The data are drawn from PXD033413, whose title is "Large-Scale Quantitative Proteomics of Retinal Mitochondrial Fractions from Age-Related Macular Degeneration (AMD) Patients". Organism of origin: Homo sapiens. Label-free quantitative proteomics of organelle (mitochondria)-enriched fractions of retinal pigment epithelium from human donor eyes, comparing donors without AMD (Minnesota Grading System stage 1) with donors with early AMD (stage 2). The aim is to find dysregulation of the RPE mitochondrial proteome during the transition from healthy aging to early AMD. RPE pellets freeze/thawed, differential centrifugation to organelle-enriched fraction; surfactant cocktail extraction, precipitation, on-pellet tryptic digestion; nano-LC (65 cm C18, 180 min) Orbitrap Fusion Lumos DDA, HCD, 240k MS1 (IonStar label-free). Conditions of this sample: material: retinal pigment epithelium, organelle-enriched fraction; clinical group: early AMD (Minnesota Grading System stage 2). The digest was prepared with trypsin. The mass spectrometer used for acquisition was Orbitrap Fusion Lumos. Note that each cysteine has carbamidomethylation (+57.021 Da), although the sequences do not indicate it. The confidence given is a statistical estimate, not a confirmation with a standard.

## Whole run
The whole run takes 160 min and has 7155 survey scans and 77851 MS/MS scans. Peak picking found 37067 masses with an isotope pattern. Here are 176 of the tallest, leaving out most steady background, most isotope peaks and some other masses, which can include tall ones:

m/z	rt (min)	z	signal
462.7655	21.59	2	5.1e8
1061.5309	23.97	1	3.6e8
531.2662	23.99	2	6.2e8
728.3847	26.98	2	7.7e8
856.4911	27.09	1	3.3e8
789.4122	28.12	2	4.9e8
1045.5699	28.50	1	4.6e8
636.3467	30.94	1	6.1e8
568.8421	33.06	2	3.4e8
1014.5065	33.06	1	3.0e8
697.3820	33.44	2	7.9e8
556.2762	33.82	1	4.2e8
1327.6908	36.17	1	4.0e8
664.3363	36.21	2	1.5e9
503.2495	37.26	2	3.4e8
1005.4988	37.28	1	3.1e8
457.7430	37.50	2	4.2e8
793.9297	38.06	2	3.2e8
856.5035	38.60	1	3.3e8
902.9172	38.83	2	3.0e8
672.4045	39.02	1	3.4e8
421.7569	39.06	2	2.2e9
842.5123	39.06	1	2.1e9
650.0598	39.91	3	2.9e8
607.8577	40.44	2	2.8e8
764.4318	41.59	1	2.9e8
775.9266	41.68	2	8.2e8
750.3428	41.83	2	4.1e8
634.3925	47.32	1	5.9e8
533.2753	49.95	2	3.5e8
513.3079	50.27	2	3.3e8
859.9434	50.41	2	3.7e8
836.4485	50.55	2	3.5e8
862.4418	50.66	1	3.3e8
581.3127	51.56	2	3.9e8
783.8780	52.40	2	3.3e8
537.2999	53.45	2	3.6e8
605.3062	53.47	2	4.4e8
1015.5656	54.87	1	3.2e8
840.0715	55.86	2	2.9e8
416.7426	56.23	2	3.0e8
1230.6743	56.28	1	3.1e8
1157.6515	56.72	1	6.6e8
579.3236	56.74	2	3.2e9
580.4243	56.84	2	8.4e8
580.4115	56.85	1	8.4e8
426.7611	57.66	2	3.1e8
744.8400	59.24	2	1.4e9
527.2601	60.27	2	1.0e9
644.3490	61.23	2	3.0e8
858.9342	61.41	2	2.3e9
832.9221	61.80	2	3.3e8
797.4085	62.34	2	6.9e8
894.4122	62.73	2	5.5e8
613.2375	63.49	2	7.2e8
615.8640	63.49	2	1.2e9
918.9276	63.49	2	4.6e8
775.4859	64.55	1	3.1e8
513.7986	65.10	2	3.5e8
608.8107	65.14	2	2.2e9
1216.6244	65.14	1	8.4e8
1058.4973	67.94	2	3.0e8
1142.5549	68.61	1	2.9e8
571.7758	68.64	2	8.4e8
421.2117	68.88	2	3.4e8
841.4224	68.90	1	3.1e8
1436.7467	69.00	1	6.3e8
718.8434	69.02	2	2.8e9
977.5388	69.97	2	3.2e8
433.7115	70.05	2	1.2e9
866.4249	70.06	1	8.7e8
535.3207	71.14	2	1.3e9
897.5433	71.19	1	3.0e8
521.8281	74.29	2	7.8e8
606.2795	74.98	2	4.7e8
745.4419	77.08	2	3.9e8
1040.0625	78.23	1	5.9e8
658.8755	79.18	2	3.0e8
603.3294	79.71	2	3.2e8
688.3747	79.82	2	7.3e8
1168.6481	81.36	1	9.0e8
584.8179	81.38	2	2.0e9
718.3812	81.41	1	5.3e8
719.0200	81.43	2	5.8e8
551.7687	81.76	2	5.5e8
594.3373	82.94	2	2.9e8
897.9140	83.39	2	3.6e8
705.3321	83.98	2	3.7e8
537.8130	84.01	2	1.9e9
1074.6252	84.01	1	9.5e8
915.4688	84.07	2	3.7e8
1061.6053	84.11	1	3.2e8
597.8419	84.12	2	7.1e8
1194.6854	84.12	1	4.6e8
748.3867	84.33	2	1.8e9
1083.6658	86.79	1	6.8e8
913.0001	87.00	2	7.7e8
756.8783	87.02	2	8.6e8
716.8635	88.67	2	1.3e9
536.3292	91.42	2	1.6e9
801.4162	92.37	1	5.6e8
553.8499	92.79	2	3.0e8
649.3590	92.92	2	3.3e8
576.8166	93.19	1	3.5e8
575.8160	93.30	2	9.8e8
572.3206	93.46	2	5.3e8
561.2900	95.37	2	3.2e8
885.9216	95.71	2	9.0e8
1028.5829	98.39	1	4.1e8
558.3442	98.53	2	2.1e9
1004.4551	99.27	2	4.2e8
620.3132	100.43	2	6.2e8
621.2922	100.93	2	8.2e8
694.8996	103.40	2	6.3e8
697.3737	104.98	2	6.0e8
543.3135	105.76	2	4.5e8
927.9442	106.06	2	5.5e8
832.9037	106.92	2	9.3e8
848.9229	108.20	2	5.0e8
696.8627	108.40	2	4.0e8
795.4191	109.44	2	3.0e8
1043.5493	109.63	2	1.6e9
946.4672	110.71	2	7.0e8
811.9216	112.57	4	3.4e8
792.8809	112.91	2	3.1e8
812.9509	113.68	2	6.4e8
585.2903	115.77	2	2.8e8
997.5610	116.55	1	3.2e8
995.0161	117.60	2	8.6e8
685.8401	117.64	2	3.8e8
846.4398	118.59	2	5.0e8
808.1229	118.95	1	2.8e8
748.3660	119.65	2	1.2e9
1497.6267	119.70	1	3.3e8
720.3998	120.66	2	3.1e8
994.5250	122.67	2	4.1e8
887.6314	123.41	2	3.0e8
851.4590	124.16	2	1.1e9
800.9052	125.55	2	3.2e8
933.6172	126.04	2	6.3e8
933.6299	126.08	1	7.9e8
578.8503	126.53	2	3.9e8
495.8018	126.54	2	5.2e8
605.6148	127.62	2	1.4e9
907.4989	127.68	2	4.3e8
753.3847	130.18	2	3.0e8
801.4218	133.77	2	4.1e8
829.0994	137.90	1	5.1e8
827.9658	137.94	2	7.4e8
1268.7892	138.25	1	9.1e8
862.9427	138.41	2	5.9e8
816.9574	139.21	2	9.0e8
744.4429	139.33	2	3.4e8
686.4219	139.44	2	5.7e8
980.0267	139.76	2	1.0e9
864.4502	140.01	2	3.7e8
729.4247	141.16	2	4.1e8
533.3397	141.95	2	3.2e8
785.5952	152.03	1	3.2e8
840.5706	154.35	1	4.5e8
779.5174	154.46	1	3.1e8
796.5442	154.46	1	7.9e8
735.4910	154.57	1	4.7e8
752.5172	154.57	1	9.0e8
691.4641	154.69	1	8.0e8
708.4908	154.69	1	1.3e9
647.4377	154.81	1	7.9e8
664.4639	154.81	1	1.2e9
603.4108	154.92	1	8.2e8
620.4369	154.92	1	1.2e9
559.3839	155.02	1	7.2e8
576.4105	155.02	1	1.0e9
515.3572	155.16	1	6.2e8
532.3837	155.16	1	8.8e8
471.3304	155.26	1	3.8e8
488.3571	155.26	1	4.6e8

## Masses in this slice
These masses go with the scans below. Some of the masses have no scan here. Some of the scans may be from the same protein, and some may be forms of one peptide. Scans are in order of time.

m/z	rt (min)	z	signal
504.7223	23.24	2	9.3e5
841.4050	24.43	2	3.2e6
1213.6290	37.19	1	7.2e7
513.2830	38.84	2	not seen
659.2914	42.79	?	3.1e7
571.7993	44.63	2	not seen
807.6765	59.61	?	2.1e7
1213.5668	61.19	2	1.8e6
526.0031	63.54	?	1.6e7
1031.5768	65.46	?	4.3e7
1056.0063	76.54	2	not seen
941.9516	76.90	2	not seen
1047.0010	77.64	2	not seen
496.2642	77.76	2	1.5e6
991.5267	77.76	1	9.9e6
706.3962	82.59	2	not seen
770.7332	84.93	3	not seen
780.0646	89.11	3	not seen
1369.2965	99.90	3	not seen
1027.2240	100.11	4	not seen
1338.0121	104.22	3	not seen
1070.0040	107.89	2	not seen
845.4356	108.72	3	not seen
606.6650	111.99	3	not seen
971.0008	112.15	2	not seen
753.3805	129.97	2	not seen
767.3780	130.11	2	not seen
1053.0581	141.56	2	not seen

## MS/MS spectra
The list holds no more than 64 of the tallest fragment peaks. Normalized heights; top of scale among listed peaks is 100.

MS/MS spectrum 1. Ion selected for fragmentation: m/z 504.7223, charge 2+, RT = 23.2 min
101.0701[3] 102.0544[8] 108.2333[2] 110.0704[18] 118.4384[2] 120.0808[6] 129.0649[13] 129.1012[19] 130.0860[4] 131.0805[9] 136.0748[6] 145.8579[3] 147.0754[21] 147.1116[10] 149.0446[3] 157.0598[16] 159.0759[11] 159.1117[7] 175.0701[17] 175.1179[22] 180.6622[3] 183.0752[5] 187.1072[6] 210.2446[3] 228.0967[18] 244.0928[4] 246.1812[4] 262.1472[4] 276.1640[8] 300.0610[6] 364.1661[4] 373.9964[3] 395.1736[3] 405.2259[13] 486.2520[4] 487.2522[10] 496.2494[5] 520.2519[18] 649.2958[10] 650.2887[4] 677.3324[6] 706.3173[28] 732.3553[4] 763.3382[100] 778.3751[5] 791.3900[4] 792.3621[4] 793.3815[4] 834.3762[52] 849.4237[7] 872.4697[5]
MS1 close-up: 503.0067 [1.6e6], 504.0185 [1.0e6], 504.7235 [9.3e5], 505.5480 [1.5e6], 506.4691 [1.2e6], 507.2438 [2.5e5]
Match: SSAGGEDMVR
Certainty: 99%
Ions assigned: [(175.1179, "y1"), (405.2259, "y3"), (520.2519, "y4"), (649.2958, "y5"), (706.3173, "y6"), (763.3382, "y7"), (834.3762, "y8"), (175.0701, "b2"), (157.0598, "b2-H2O"), (228.0967, "b3-H2O"), (147.0754, "a2"), (101.0701, "internal-AG-CO"), (129.0649, "internal-AG"), (131.0805, "internal-SA-CO"), (159.0759, "internal-SA"), (244.0928, "internal-GGE"), (102.0544, "imm. E")]

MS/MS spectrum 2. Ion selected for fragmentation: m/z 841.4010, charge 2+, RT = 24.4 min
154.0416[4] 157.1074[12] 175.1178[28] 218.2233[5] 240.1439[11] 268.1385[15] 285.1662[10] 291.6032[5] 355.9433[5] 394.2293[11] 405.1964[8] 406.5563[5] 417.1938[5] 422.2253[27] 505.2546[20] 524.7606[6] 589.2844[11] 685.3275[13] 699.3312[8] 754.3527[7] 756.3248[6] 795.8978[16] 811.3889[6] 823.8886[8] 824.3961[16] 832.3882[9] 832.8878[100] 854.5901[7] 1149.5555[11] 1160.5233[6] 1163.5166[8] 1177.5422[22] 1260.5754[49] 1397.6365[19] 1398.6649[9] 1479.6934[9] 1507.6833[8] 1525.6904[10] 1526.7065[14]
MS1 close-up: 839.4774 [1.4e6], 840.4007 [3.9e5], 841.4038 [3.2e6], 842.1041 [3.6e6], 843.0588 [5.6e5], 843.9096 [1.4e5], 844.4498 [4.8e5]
Match: RQHPGCLAQEACVR
Certainty: 99%
Ions assigned: [(175.1178, "y1"), (505.2546, "y4"), (417.1938, "y7 2+"), (1163.5166, "y10"), (1260.5754, "y11"), (1397.6365, "y12"), (699.3312, "y12 2+"), (1525.6904, "y13"), (285.1662, "b2"), (422.2253, "b3"), (524.7606, "b9 2+"), (1177.5422, "b10"), (589.2844, "b10 2+"), (1507.6833, "b13"), (754.3527, "b13 2+"), (157.1074, "y1-H2O"), (268.1385, "b2-NH3"), (405.1964, "b3-NH3"), (1160.5233, "b10-NH3"), (394.2293, "a3"), (1149.5555, "a10"), (1479.6934, "a13"), (832.3882, "precursor-H2O 2+"), (832.8878, "precursor-NH3 2+"), (1526.7065, "y13 13C")]

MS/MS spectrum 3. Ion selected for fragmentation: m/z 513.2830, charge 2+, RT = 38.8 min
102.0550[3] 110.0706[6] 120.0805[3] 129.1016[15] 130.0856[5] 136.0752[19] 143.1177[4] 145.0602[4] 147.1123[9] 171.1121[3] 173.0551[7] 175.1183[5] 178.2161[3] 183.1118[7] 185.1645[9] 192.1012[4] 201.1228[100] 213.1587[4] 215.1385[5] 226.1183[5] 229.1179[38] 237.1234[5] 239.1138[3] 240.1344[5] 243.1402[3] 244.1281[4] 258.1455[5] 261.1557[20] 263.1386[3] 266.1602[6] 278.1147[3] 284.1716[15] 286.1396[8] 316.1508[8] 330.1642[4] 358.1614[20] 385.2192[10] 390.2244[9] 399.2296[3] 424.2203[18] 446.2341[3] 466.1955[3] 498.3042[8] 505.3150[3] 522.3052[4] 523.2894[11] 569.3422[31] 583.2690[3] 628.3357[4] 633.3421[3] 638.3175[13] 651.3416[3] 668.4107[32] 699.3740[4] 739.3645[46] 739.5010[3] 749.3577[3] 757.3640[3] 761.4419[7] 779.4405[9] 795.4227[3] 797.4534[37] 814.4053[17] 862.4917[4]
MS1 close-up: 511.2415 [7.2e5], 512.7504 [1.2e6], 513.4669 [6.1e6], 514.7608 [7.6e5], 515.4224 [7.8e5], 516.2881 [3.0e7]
Match: DLEVALTHK
Certainty: 99%
Ions assigned: [(147.1123, "y1"), (284.1716, "y2"), (385.2192, "y3"), (498.3042, "y4"), (569.3422, "y5"), (668.4107, "y6"), (797.4534, "y7"), (399.2296, "y7 2+"), (229.1179, "b2"), (358.1614, "b3"), (129.1016, "y1-H2O"), (130.0856, "y1-NH3"), (266.1602, "y2-H2O"), (779.4405, "y7-H2O"), (390.2244, "y7-H2O 2+"), (201.1228, "a2"), (330.1642, "a3"), (143.1177, "internal-VA-CO"), (171.1121, "internal-VA"), (215.1385, "internal-LT"), (239.1138, "internal-TH"), (102.0550, "imm. E"), (110.0706, "imm. H")]

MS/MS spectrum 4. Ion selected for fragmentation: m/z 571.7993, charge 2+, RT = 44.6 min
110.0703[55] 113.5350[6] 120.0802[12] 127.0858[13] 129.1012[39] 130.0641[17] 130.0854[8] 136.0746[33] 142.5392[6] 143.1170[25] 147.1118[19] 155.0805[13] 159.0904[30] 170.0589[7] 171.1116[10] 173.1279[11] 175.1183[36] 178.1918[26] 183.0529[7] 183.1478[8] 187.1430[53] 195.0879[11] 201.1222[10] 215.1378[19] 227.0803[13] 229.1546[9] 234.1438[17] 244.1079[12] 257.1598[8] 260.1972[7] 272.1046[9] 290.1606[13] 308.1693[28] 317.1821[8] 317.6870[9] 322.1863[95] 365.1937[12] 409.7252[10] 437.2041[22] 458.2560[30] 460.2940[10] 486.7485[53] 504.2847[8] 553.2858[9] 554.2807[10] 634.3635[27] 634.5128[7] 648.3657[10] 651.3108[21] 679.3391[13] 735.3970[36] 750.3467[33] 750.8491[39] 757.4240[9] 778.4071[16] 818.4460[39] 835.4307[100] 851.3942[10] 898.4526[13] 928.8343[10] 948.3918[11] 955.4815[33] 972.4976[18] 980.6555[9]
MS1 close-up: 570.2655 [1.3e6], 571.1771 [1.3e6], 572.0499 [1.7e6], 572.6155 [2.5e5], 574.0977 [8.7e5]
Match: AVHGVLEDFR
Certainty: 99%
Ions assigned: [(175.1183, "y1"), (322.1863, "y2"), (679.3391, "y5"), (778.4071, "y6"), (835.4307, "y7"), (972.4976, "y8"), (486.7485, "y8 2+"), (171.1116, "b2"), (308.1693, "b3"), (365.1937, "b4"), (290.1606, "b3-H2O"), (143.1170, "a2"), (110.0703, "imm. H"), (120.0802, "imm. F")]

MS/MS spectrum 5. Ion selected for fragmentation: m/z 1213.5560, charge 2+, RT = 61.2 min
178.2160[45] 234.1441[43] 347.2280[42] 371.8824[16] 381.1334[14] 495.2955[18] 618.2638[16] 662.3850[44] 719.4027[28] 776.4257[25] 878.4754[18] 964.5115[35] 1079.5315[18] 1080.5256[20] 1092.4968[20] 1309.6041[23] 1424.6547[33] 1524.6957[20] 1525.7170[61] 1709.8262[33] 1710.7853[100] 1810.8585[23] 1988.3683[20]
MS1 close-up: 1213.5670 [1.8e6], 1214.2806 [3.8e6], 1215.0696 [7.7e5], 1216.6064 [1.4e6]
Match: AMQGTEVGQTDQTDSTGGPAFLSK
Certainty: 90%
Ions assigned: [(234.1441, "y2"), (347.2280, "y3"), (662.3850, "y6"), (719.4027, "y7"), (776.4257, "y8"), (964.5115, "y10"), (1079.5315, "y11"), (1524.6957, "y15"), (1709.8262, "y17"), (618.2638, "b6"), (1080.5256, "y11 13C")]

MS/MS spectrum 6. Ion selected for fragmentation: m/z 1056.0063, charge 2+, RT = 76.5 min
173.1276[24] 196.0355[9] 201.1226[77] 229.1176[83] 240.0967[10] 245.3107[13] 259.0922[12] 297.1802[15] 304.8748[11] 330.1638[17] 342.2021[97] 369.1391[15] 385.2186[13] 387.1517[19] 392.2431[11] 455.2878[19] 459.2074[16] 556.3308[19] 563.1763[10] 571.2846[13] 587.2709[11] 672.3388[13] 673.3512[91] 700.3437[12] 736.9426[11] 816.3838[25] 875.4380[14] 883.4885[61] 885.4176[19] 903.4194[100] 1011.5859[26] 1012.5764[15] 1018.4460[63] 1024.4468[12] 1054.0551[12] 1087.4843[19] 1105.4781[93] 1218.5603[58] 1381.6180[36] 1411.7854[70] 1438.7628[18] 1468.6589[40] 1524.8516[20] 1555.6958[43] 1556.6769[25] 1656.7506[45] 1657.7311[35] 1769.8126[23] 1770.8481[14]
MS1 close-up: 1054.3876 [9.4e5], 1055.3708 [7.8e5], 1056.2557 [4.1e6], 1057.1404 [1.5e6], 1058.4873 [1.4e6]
Match: DLLLTSSYLSDSGSTGEHTK
Certainty: 99%
Ions assigned: [(385.2186, "y3"), (571.2846, "y5"), (672.3388, "y6"), (816.3838, "y8"), (903.4194, "y9"), (1018.4460, "y10"), (1105.4781, "y11"), (1218.5603, "y12"), (1381.6180, "y13"), (1468.6589, "y14"), (1555.6958, "y15"), (1656.7506, "y16"), (1769.8126, "y17"), (885.4176, "y17 2+"), (229.1176, "b2"), (342.2021, "b3"), (455.2878, "b4"), (556.3308, "b5"), (1087.4843, "y11-H2O"), (875.4380, "b8-H2O"), (201.1226, "a2")]
Another precursor seems to contribute: SIEEQLGTEIKPIPSNIDK (2+), giving b3 330.1638, b4 459.2074, b5 587.2709, y6 673.3512, y8 883.4885, y9 1011.5859, y13 1411.7854

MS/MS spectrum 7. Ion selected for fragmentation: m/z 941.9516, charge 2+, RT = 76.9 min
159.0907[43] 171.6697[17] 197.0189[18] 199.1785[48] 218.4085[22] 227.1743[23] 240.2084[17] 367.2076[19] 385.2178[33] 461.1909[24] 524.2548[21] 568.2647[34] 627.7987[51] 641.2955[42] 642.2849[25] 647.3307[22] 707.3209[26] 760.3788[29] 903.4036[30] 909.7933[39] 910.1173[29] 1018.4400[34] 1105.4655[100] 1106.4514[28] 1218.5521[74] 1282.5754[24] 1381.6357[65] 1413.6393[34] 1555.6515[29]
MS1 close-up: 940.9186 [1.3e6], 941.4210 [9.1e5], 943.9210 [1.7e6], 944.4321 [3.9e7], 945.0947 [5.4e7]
Relative to scan 6, the neutral mass is about 228.11 Da lighter. The peaks in common include that scan's y3, y9, y10, y11 and y12. Shifted by that mass: that scan's b4 to 227.1743 (b2 here).
Match: LLTSSYLSDSGSTGEHTK
Certainty: 90%
Ions assigned: [(385.2178, "y3"), (903.4036, "y9"), (1018.4400, "y10"), (1105.4655, "y11"), (1218.5521, "y12"), (227.1743, "b2"), (367.2076, "y3-H2O"), (647.3307, "b6-H2O"), (199.1785, "a2")]

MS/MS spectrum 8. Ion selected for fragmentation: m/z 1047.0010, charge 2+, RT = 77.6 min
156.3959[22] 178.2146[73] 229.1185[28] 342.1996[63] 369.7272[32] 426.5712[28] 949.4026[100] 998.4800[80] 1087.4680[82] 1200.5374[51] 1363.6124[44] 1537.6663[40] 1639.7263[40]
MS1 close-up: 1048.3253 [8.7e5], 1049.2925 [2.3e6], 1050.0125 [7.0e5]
Match: DLLLTSSYLSD[-18.0106]SGSTGEHTK
Certainty: 10%
Other contenders: DLLLTSSYLS[-18.0106]DSGSTGEHTK, 5%; DLLLTSSYLSDSGST[-18.0106]GEHTK, 5%; DLLLTSSYLSDSGSTGEHT[-18.0106]K, 5%; something else, 75%
Too few site-determining ions to place the modification firmly.
Ions assigned, assuming the first: [(1087.4680, "y11"), (1200.5374, "y12"), (1363.6124, "y13"), (1537.6663, "y15"), (229.1185, "b2"), (342.1996, "b3")]

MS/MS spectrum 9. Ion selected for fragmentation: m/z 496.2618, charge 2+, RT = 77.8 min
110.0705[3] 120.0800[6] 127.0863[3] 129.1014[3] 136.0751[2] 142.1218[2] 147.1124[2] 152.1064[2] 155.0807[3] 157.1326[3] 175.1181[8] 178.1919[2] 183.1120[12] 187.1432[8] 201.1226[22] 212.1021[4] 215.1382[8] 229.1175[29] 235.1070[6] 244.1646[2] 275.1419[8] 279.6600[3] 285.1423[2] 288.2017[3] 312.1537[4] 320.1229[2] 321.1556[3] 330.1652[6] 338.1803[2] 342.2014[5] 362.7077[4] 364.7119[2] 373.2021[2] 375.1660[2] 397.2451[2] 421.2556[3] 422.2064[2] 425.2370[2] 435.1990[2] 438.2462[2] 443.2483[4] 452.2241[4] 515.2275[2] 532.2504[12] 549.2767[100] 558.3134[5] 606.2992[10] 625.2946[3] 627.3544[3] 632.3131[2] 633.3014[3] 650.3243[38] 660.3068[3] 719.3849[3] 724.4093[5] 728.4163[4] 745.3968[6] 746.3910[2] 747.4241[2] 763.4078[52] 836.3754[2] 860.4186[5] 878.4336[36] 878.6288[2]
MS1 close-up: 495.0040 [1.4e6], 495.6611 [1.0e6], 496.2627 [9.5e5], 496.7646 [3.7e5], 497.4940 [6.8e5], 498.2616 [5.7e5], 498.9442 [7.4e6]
Match: LDLTPNYR
Certainty: 99%
Ions assigned: [(175.1181, "y1"), (338.1803, "y2"), (452.2241, "y3"), (549.2767, "y4"), (275.1419, "y4 2+"), (650.3243, "y5"), (763.4078, "y6"), (878.4336, "y7"), (229.1175, "b2"), (342.2014, "b3"), (443.2483, "b4"), (321.1556, "y2-NH3"), (435.1990, "y3-NH3"), (532.2504, "y4-NH3"), (632.3131, "y5-H2O"), (633.3014, "y5-NH3"), (745.3968, "y6-H2O"), (373.2021, "y6-H2O 2+"), (860.4186, "y7-H2O"), (425.2370, "b4-H2O"), (201.1226, "a2"), (187.1432, "internal-LT-CO"), (212.1021, "internal-PN"), (215.1382, "internal-LT"), (312.1537, "internal-DLT-H2O"), (330.1652, "internal-DLT"), (375.1660, "internal-PNY"), (136.0751, "imm. Y")]

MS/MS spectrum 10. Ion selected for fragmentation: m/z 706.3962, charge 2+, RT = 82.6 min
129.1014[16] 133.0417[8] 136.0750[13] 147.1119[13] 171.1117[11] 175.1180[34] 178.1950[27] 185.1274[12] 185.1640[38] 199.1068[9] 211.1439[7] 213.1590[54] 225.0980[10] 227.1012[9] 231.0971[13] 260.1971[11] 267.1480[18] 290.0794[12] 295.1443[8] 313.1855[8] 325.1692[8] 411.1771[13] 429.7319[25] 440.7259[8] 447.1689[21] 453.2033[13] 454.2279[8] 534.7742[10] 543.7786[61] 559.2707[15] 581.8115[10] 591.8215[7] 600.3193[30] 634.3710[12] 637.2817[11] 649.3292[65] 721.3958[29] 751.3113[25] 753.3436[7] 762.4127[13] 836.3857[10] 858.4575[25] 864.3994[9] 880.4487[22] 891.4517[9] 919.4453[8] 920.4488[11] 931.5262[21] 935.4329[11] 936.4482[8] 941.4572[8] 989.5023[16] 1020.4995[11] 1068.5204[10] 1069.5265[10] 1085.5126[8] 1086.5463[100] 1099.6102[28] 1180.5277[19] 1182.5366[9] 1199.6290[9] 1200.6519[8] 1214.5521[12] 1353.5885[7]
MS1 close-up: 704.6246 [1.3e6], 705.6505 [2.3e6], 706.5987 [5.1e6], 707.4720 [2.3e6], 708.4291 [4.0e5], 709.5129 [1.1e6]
Match: IVLPMHSFAQLR
Certainty: 99%
Ions assigned: [(175.1180, "y1"), (634.3710, "y5"), (721.3958, "y6"), (858.4575, "y7"), (429.7319, "y7 2+"), (989.5023, "y8"), (1086.5463, "y9"), (543.7786, "y9 2+"), (1199.6290, "y10"), (600.3193, "y10 2+"), (213.1590, "b2"), (1069.5265, "y9-NH3"), (534.7742, "y9-H2O 2+"), (185.1640, "a2"), (211.1439, "internal-LP"), (313.1855, "internal-AQL")]
Another precursor seems to contribute: HSWPENLACEELPVYDR (3+), giving b2 225.0980, b3 411.1771, y5 649.3292, b6 751.3113, y6 762.4127, b7 864.3994, y7 891.4517, b8 935.4329, y8 1020.4995, y9 1180.5277

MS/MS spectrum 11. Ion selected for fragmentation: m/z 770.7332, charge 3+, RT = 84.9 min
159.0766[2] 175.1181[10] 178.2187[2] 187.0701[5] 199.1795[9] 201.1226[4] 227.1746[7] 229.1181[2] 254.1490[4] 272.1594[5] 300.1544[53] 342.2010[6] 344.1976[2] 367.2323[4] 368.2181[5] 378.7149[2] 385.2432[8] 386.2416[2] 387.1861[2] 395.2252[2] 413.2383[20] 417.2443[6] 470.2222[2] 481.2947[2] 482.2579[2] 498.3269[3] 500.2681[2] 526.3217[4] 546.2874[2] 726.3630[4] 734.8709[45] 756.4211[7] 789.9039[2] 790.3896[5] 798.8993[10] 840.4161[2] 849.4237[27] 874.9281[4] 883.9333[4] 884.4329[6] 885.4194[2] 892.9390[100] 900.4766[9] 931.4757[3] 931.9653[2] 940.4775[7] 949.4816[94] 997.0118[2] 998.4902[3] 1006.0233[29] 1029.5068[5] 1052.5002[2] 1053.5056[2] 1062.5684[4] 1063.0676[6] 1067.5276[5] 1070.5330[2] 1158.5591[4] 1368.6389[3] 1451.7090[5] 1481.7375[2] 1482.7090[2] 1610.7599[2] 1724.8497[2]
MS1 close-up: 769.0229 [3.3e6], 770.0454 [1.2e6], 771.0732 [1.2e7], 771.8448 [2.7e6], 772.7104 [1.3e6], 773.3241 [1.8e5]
Match: ADLLLSTQPGREEGSPLELER
Certainty: 99%
Ions assigned: [(175.1181, "y1"), (417.2443, "y3"), (546.2874, "y4"), (756.4211, "y6"), (378.7149, "y6 2+"), (900.4766, "y8"), (1158.5591, "y10"), (734.8709, "y13 2+"), (798.8993, "y14 2+"), (849.4237, "y15 2+"), (892.9390, "y16 2+"), (949.4816, "y17 2+"), (1006.0233, "y18 2+"), (1062.5684, "y19 2+"), (187.0701, "b2"), (300.1544, "b3"), (413.2383, "b4"), (526.3217, "b5"), (1451.7090, "y13-NH3"), (726.3630, "y13-NH3 2+"), (790.3896, "y14-NH3 2+"), (840.4161, "y15-H2O 2+"), (883.9333, "y16-H2O 2+"), (884.4329, "y16-NH3 2+"), (940.4775, "y17-H2O 2+"), (997.0118, "y18-H2O 2+"), (395.2252, "b4-H2O"), (159.0766, "a2"), (272.1594, "a3"), (385.2432, "a4"), (498.3269, "a5"), (199.1795, "internal-LL-CO"), (201.1226, "internal-LS"), (227.1746, "internal-LL"), (229.1181, "internal-DL"), (342.2010, "internal-DLL"), (1063.0676, "y19 2+ 13C")]

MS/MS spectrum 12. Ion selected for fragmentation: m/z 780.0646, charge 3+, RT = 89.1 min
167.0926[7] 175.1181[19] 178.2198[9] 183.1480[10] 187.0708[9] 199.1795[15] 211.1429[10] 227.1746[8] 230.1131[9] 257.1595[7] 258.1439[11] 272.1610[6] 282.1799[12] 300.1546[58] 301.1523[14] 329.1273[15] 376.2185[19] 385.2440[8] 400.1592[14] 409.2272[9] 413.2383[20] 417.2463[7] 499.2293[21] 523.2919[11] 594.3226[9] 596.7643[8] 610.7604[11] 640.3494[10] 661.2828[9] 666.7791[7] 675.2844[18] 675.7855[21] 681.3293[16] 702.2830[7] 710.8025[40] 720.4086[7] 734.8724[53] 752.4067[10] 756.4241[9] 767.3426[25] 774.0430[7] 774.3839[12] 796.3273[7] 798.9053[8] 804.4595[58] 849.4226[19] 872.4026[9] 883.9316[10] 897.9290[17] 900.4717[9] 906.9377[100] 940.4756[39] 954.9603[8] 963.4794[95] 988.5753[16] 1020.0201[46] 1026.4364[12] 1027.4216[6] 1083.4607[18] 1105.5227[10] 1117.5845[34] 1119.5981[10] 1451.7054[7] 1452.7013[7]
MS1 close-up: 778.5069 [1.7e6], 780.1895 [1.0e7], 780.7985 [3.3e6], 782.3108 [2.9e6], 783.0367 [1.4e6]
Relative to scan 11, this peptide measures about 27.99 Da heavier. Recurring here: that scan's b4, y1, y3, y6, y8, y13 2+, y14 2+ and y15 2+. Shifted by that mass, divided by the ion's charge: scan 11's y16 2+ to 906.9377, y17 2+ to 963.4794, y18 2+ to 1020.0201.
Match: ADLLLS[+27.9949]TQPGREEGSPLELER
Certainty: 90%
Ions assigned: [(175.1181, "y1"), (417.2463, "y3"), (756.4241, "y6"), (900.4717, "y8"), (734.8724, "y13 2+"), (798.9053, "y14 2+"), (849.4226, "y15 2+"), (906.9377, "y16 2+"), (963.4794, "y17 2+"), (1020.0201, "y18 2+"), (187.0708, "b2"), (300.1546, "b3"), (413.2383, "b4"), (1451.7054, "y13-NH3"), (897.9290, "y16-H2O 2+"), (954.9603, "y17-NH3 2+"), (272.1610, "a3"), (385.2440, "a4"), (774.3839, "precursor-NH3 3+"), (183.1480, "internal-PL-CO"), (199.1795, "internal-LL-CO"), (211.1429, "internal-PL"), (227.1746, "internal-LL"), (230.1131, "internal-TQ"), (1452.7013, "y13-NH3 13C")]

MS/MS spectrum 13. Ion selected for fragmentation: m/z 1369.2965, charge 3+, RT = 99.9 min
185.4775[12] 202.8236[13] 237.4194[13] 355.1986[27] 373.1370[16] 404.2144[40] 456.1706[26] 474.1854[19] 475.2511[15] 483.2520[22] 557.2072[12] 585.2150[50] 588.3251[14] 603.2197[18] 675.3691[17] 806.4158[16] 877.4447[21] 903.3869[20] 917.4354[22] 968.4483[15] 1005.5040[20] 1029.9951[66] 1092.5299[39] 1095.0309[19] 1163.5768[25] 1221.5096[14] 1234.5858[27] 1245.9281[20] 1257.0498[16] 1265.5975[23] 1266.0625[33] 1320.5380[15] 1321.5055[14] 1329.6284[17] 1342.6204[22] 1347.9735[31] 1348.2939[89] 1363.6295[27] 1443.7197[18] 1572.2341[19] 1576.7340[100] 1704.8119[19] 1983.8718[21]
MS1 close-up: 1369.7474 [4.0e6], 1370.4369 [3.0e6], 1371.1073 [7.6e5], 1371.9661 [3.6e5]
Match: [+42.0106]-SQDTEVDM[+15.9949]KEVELNELEPEKQPMNAASGAAMSLAGAEK
Certainty: 99%
Ions assigned: [(404.2144, "y4"), (475.2511, "y5"), (588.3251, "y6"), (675.3691, "y7"), (806.4158, "y8"), (877.4447, "y9"), (1005.5040, "y11"), (1092.5299, "y12"), (1163.5768, "y13"), (1234.5858, "y14"), (1576.7340, "y17"), (1704.8119, "y18"), (1029.9951, "y21 2+"), (373.1370, "b3"), (474.1854, "b4"), (603.2197, "b5"), (1221.5096, "b10"), (1320.5380, "b11"), (903.3869, "b15 2+"), (1265.5975, "b21 2+"), (456.1706, "b4-H2O"), (585.2150, "b5-H2O"), (1257.0498, "b21-NH3 2+"), (1347.9735, "precursor-CH4SO 3+"), (1363.6295, "precursor-NH3 3+"), (355.1986, "internal-PEK")]

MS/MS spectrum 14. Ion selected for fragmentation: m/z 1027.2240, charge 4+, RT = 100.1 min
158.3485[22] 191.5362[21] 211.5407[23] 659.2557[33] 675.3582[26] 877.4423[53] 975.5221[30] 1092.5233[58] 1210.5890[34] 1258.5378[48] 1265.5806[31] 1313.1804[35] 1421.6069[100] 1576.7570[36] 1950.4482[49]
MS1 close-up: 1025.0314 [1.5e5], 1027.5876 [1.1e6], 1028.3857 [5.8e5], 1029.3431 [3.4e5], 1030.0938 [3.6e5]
The same neutral mass as scan 13, at another charge and at about the same time. Recurring here: scan 13's b21 2+, y7, y9, y12 and y17.
Match: [+42.0106]-SQDTEVDM[+15.9949]KEVELNELEPEKQPMNAASGAAMSLAGAEK
Certainty: 55%
Other contenders: something else, 45%
Ions assigned: [(675.3582, "y7"), (877.4423, "y9"), (1092.5233, "y12"), (1576.7570, "y17"), (1265.5806, "b21 2+")]

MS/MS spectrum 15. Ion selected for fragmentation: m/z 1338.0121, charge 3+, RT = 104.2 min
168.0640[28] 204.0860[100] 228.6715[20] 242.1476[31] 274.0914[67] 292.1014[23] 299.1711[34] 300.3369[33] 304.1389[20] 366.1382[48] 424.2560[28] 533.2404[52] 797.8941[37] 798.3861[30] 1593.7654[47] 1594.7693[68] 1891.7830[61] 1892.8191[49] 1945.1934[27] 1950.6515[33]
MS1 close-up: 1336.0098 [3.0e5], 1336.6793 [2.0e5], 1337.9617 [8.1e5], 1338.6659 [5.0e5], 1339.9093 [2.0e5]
Match: not identified

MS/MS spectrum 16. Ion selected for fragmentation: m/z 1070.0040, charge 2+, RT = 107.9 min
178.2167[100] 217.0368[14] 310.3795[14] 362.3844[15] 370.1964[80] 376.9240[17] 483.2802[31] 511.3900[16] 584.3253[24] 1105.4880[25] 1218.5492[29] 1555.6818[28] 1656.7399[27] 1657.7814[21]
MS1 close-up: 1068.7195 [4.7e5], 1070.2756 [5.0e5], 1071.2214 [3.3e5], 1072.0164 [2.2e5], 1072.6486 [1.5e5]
Match: [+27.9949]-DLLLTSSYLSDSGSTGEHTK
Certainty: 40%
Other contenders: something else, 60%
Ions assigned: [(1105.4880, "y11"), (1218.5492, "y12"), (1555.6818, "y15"), (1656.7399, "y16"), (370.1964, "b3"), (483.2802, "b4"), (584.3253, "b5")]

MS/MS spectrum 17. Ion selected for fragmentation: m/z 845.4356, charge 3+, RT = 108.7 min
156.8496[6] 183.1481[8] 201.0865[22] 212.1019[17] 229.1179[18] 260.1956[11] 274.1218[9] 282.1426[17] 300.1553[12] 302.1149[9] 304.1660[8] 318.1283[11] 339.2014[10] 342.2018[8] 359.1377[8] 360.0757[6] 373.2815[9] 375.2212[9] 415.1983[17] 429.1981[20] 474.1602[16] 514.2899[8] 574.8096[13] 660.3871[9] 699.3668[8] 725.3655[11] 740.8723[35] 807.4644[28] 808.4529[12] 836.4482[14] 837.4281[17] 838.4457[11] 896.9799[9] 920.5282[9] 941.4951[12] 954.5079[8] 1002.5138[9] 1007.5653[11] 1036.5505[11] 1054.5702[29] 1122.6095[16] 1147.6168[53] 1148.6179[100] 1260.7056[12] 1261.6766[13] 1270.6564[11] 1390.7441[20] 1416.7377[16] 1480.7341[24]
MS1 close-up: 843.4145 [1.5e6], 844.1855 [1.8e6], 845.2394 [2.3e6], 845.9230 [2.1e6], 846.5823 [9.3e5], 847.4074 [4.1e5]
Match: LCNKPIQSLPNM[+15.9949]DSIFSEALLK
Certainty: 90%
Ions assigned: [(260.1956, "y2"), (373.2815, "y3"), (660.3871, "y6"), (807.4644, "y7"), (920.5282, "y8"), (1007.5653, "y9"), (1122.6095, "y10"), (1480.7341, "y13"), (740.8723, "y13 2+"), (274.1218, "b2"), (941.4951, "b8"), (1054.5702, "b9"), (1416.7377, "y13-CH4SO"), (836.4482, "b7-H2O"), (837.4281, "b7-NH3"), (1036.5505, "b9-H2O"), (339.2014, "internal-PIQ"), (359.1377, "internal-PNM[+15.9949]")]
Another precursor seems to contribute: EAVELPLTHFELYK (2+), giving b2 201.0865, b3 300.1553, b4 429.1981, y5 699.3668, y9 1147.6168, y10 1260.7056

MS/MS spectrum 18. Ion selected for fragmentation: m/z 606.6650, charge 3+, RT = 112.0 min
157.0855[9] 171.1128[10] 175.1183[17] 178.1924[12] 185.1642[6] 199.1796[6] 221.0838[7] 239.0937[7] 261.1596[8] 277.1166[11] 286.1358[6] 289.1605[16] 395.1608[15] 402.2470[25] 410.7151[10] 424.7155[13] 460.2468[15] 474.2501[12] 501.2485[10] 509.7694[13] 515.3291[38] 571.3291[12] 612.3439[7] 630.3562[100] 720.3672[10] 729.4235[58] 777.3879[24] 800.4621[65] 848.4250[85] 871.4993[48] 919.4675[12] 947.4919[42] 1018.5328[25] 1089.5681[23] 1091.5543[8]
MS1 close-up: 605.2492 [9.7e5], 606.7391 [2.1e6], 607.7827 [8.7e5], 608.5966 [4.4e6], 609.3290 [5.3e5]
Match: AGPTAHELAVAAVDLLNR
Certainty: 99%
Ions assigned: [(175.1183, "y1"), (289.1605, "y2"), (402.2470, "y3"), (515.3291, "y4"), (630.3562, "y5"), (729.4235, "y6"), (800.4621, "y7"), (871.4993, "y8"), (777.3879, "b8"), (848.4250, "b9"), (424.7155, "b9 2+"), (947.4919, "b10"), (474.2501, "b10 2+"), (1018.5328, "b11"), (509.7694, "b11 2+"), (1089.5681, "b12"), (612.3439, "y5-H2O"), (171.1128, "internal-AV")]

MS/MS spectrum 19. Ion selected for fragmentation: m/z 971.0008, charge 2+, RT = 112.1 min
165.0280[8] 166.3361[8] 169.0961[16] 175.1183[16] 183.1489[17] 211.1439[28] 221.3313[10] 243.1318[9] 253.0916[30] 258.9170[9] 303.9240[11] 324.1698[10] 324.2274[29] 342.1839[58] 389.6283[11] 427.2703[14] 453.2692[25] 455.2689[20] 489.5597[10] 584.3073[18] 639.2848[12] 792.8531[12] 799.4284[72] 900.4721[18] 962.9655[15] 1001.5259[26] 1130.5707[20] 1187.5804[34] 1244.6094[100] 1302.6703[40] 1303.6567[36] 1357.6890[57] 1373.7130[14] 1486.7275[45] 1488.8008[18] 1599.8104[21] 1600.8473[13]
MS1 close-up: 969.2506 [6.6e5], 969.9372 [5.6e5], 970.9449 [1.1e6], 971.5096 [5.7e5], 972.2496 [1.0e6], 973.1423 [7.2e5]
Match: MPLLELGGETTPPLSTER
Certainty: 99%
Ions assigned: [(175.1183, "y1"), (799.4284, "y7"), (900.4721, "y8"), (1001.5259, "y9"), (1130.5707, "y10"), (1187.5804, "y11"), (1244.6094, "y12"), (1357.6890, "y13"), (1486.7275, "y14"), (1599.8104, "y15"), (342.1839, "b3"), (455.2689, "b4"), (584.3073, "b5"), (324.1698, "b3-H2O"), (427.2703, "a4"), (183.1489, "internal-PL-CO"), (211.1439, "internal-PL"), (243.1318, "internal-LE"), (324.2274, "internal-PLL"), (453.2692, "internal-PLLE")]

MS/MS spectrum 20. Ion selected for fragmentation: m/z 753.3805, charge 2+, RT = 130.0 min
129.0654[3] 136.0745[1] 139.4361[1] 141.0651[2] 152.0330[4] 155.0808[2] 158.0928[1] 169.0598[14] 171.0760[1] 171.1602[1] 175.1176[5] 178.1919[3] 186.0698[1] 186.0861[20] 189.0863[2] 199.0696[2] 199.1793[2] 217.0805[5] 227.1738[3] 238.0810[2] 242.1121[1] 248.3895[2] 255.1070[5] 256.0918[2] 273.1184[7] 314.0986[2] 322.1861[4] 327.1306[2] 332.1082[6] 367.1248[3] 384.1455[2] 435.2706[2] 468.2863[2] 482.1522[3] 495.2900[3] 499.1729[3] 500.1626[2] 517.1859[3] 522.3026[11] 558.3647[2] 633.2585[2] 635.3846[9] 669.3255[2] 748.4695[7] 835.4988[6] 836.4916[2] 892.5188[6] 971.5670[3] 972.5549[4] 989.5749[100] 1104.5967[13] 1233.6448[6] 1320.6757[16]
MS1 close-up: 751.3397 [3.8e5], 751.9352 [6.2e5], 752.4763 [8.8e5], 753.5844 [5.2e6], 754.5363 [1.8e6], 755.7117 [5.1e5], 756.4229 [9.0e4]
Match: GQSEDPGSLLSLFR
Certainty: 99%
Ions assigned: [(175.1176, "y1"), (322.1861, "y2"), (435.2706, "y3"), (522.3026, "y4"), (635.3846, "y5"), (748.4695, "y6"), (835.4988, "y7"), (892.5188, "y8"), (989.5749, "y9"), (495.2900, "y9 2+"), (1104.5967, "y10"), (1233.6448, "y11"), (1320.6757, "y12"), (186.0861, "b2"), (273.1184, "b3"), (517.1859, "b5"), (971.5670, "y9-H2O"), (972.5549, "y9-NH3"), (169.0598, "b2-NH3"), (255.1070, "b3-H2O"), (256.0918, "b3-NH3"), (384.1455, "b4-H2O"), (499.1729, "b5-H2O"), (500.1626, "b5-NH3"), (158.0928, "a2"), (155.0808, "internal-PG"), (189.0863, "internal-SE-CO"), (199.0696, "internal-SE-H2O"), (199.1793, "internal-LL-CO"), (217.0805, "internal-SE"), (227.1738, "internal-LL"), (242.1121, "internal-PGS"), (314.0986, "internal-SED-H2O"), (332.1082, "internal-SED")]

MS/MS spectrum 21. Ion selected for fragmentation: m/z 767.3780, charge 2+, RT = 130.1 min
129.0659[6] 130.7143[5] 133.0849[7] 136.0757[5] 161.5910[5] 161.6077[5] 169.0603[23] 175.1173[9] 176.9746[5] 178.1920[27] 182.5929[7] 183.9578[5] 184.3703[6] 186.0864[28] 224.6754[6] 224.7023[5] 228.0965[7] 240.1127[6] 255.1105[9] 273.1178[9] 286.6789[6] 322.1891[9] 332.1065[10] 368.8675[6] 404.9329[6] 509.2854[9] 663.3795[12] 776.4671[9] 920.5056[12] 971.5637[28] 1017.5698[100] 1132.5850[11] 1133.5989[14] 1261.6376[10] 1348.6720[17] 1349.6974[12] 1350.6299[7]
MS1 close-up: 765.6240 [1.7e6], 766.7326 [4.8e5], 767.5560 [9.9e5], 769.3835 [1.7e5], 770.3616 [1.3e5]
Relative to scan 20, this peptide measures about 28.00 Da heavier. Shared peaks include scan 20's b2, b3, y1 and y2. Shifted by that mass, divided by the ion's charge: scan 20's y5 to 663.3795, y6 to 776.4671, y8 to 920.5056, y9 to 1017.5698, y9 2+ to 509.2854.
Match: GQSEDPGSLLS[+27.9949]LFR
Certainty: 85%
Other contenders: something else, 15%
Ions assigned: [(175.1173, "y1"), (322.1891, "y2"), (663.3795, "y5"), (776.4671, "y6"), (920.5056, "y8"), (1017.5698, "y9"), (509.2854, "y9 2+"), (1132.5850, "y10"), (1261.6376, "y11"), (1348.6720, "y12"), (186.0864, "b2"), (273.1178, "b3"), (169.0603, "b2-NH3"), (255.1105, "b3-H2O"), (332.1065, "internal-SED")]

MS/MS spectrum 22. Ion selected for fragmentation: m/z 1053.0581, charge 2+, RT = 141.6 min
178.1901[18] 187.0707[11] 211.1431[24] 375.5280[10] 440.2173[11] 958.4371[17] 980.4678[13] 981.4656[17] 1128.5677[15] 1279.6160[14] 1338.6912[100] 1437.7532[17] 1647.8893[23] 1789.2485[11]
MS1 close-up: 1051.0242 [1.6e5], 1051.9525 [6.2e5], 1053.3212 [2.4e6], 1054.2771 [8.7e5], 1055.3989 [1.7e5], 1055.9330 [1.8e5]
Match: GIGETPIVPLGISYIDDFAK
Certainty: 75%
Other contenders: GIGETPIVPLGLSYIDDFAK, 10%
Mass alone cannot separate the I and L versions.
Ions assigned, assuming the first: [(958.4371, "y8"), (1128.5677, "y10"), (1338.6912, "y12"), (1437.7532, "y13"), (1647.8893, "y15"), (440.2173, "b5-H2O"), (187.0707, "internal-GE"), (211.1431, "internal-PI")]

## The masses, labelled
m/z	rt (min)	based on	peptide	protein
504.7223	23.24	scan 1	SSAGGEDMVR	IMPG1
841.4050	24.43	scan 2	RQHPGCLAQEACVR	EHHADH
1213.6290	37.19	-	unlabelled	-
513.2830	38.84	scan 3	DLEVALTHK	MIA3
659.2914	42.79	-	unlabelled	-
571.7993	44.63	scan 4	AVHGVLEDFR	IMPG1
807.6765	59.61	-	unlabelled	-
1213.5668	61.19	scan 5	AMQGTEVGQTDQTDSTGGPAFLSK	MIA3
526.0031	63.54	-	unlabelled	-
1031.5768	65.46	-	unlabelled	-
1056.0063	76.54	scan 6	DLLLTSSYLSDSGSTGEHTK	SLC3A2
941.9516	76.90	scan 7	LLTSSYLSDSGSTGEHTK	SLC3A2
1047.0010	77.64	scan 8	DLLLTSSYLSD[-18.0106]SGSTGEHTK (only a guess)	SLC3A2, if the peptide is right
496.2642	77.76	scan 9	LDLTPNYR	SLC3A2
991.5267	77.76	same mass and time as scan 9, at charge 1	LDLTPNYR	SLC3A2
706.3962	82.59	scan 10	IVLPMHSFAQLR	TRAPPC10
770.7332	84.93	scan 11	ADLLLSTQPGREEGSPLELER	SLC3A2
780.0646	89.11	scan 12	ADLLLS[+27.9949]TQPGREEGSPLELER	SLC3A2
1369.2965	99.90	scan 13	[+42.0106]-SQDTEVDM[+15.9949]KEVELNELEPEKQPMNAASGAAMSLAGAEK	SLC3A2
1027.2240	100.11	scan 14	[+42.0106]-SQDTEVDM[+15.9949]KEVELNELEPEKQPMNAASGAAMSLAGAEK (uncertain)	SLC3A2, if the peptide is right
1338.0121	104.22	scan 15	unlabelled	-
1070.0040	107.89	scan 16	[+27.9949]-DLLLTSSYLSDSGSTGEHTK (only a guess)	SLC3A2, if the peptide is right
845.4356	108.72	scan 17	LCNKPIQSLPNM[+15.9949]DSIFSEALLK	EHHADH
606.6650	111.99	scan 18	AGPTAHELAVAAVDLLNR	TGFBRAP1
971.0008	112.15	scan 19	MPLLELGGETTPPLSTER	CRYBG1
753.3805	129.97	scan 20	GQSEDPGSLLSLFR	SLC3A2
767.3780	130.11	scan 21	GQSEDPGSLLS[+27.9949]LFR	SLC3A2
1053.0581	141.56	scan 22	GIGETPIVPLGISYIDDFAK (I or L uncertain)	SLCO1B3 (or a close relative)

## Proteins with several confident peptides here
- Scans 1 and 4: 2 peptides of Interphotoreceptor matrix proteoglycan 1 (IMPG1, Q17R60). These scans cover residues 508-517 and 652-661 of its 797 residues.
- Scans 2 and 17: 2 peptides of Peroxisomal bifunctional enzyme (EHHADH, Q08426). These scans cover residues 198-219 and 222-235 of its 723 residues.
- Scans 3 and 5: 2 peptides of Transport and Golgi organization protein 1 homolog (MIA3, Q5JRA6). These scans cover residues 696-719 and 1390-1398 of its 1907 residues.
- Scans 6, 7, 9, 11, 12, 13, 20 and 21: 6 peptides of Amino acid transporter heavy chain SLC3A2 (SLC3A2, P08195). These scans cover residues 103-140, 306-313, 397-416, 511-524 and 593-613 of its 630 residues. Scans 8, 14 and 16 may belong here too.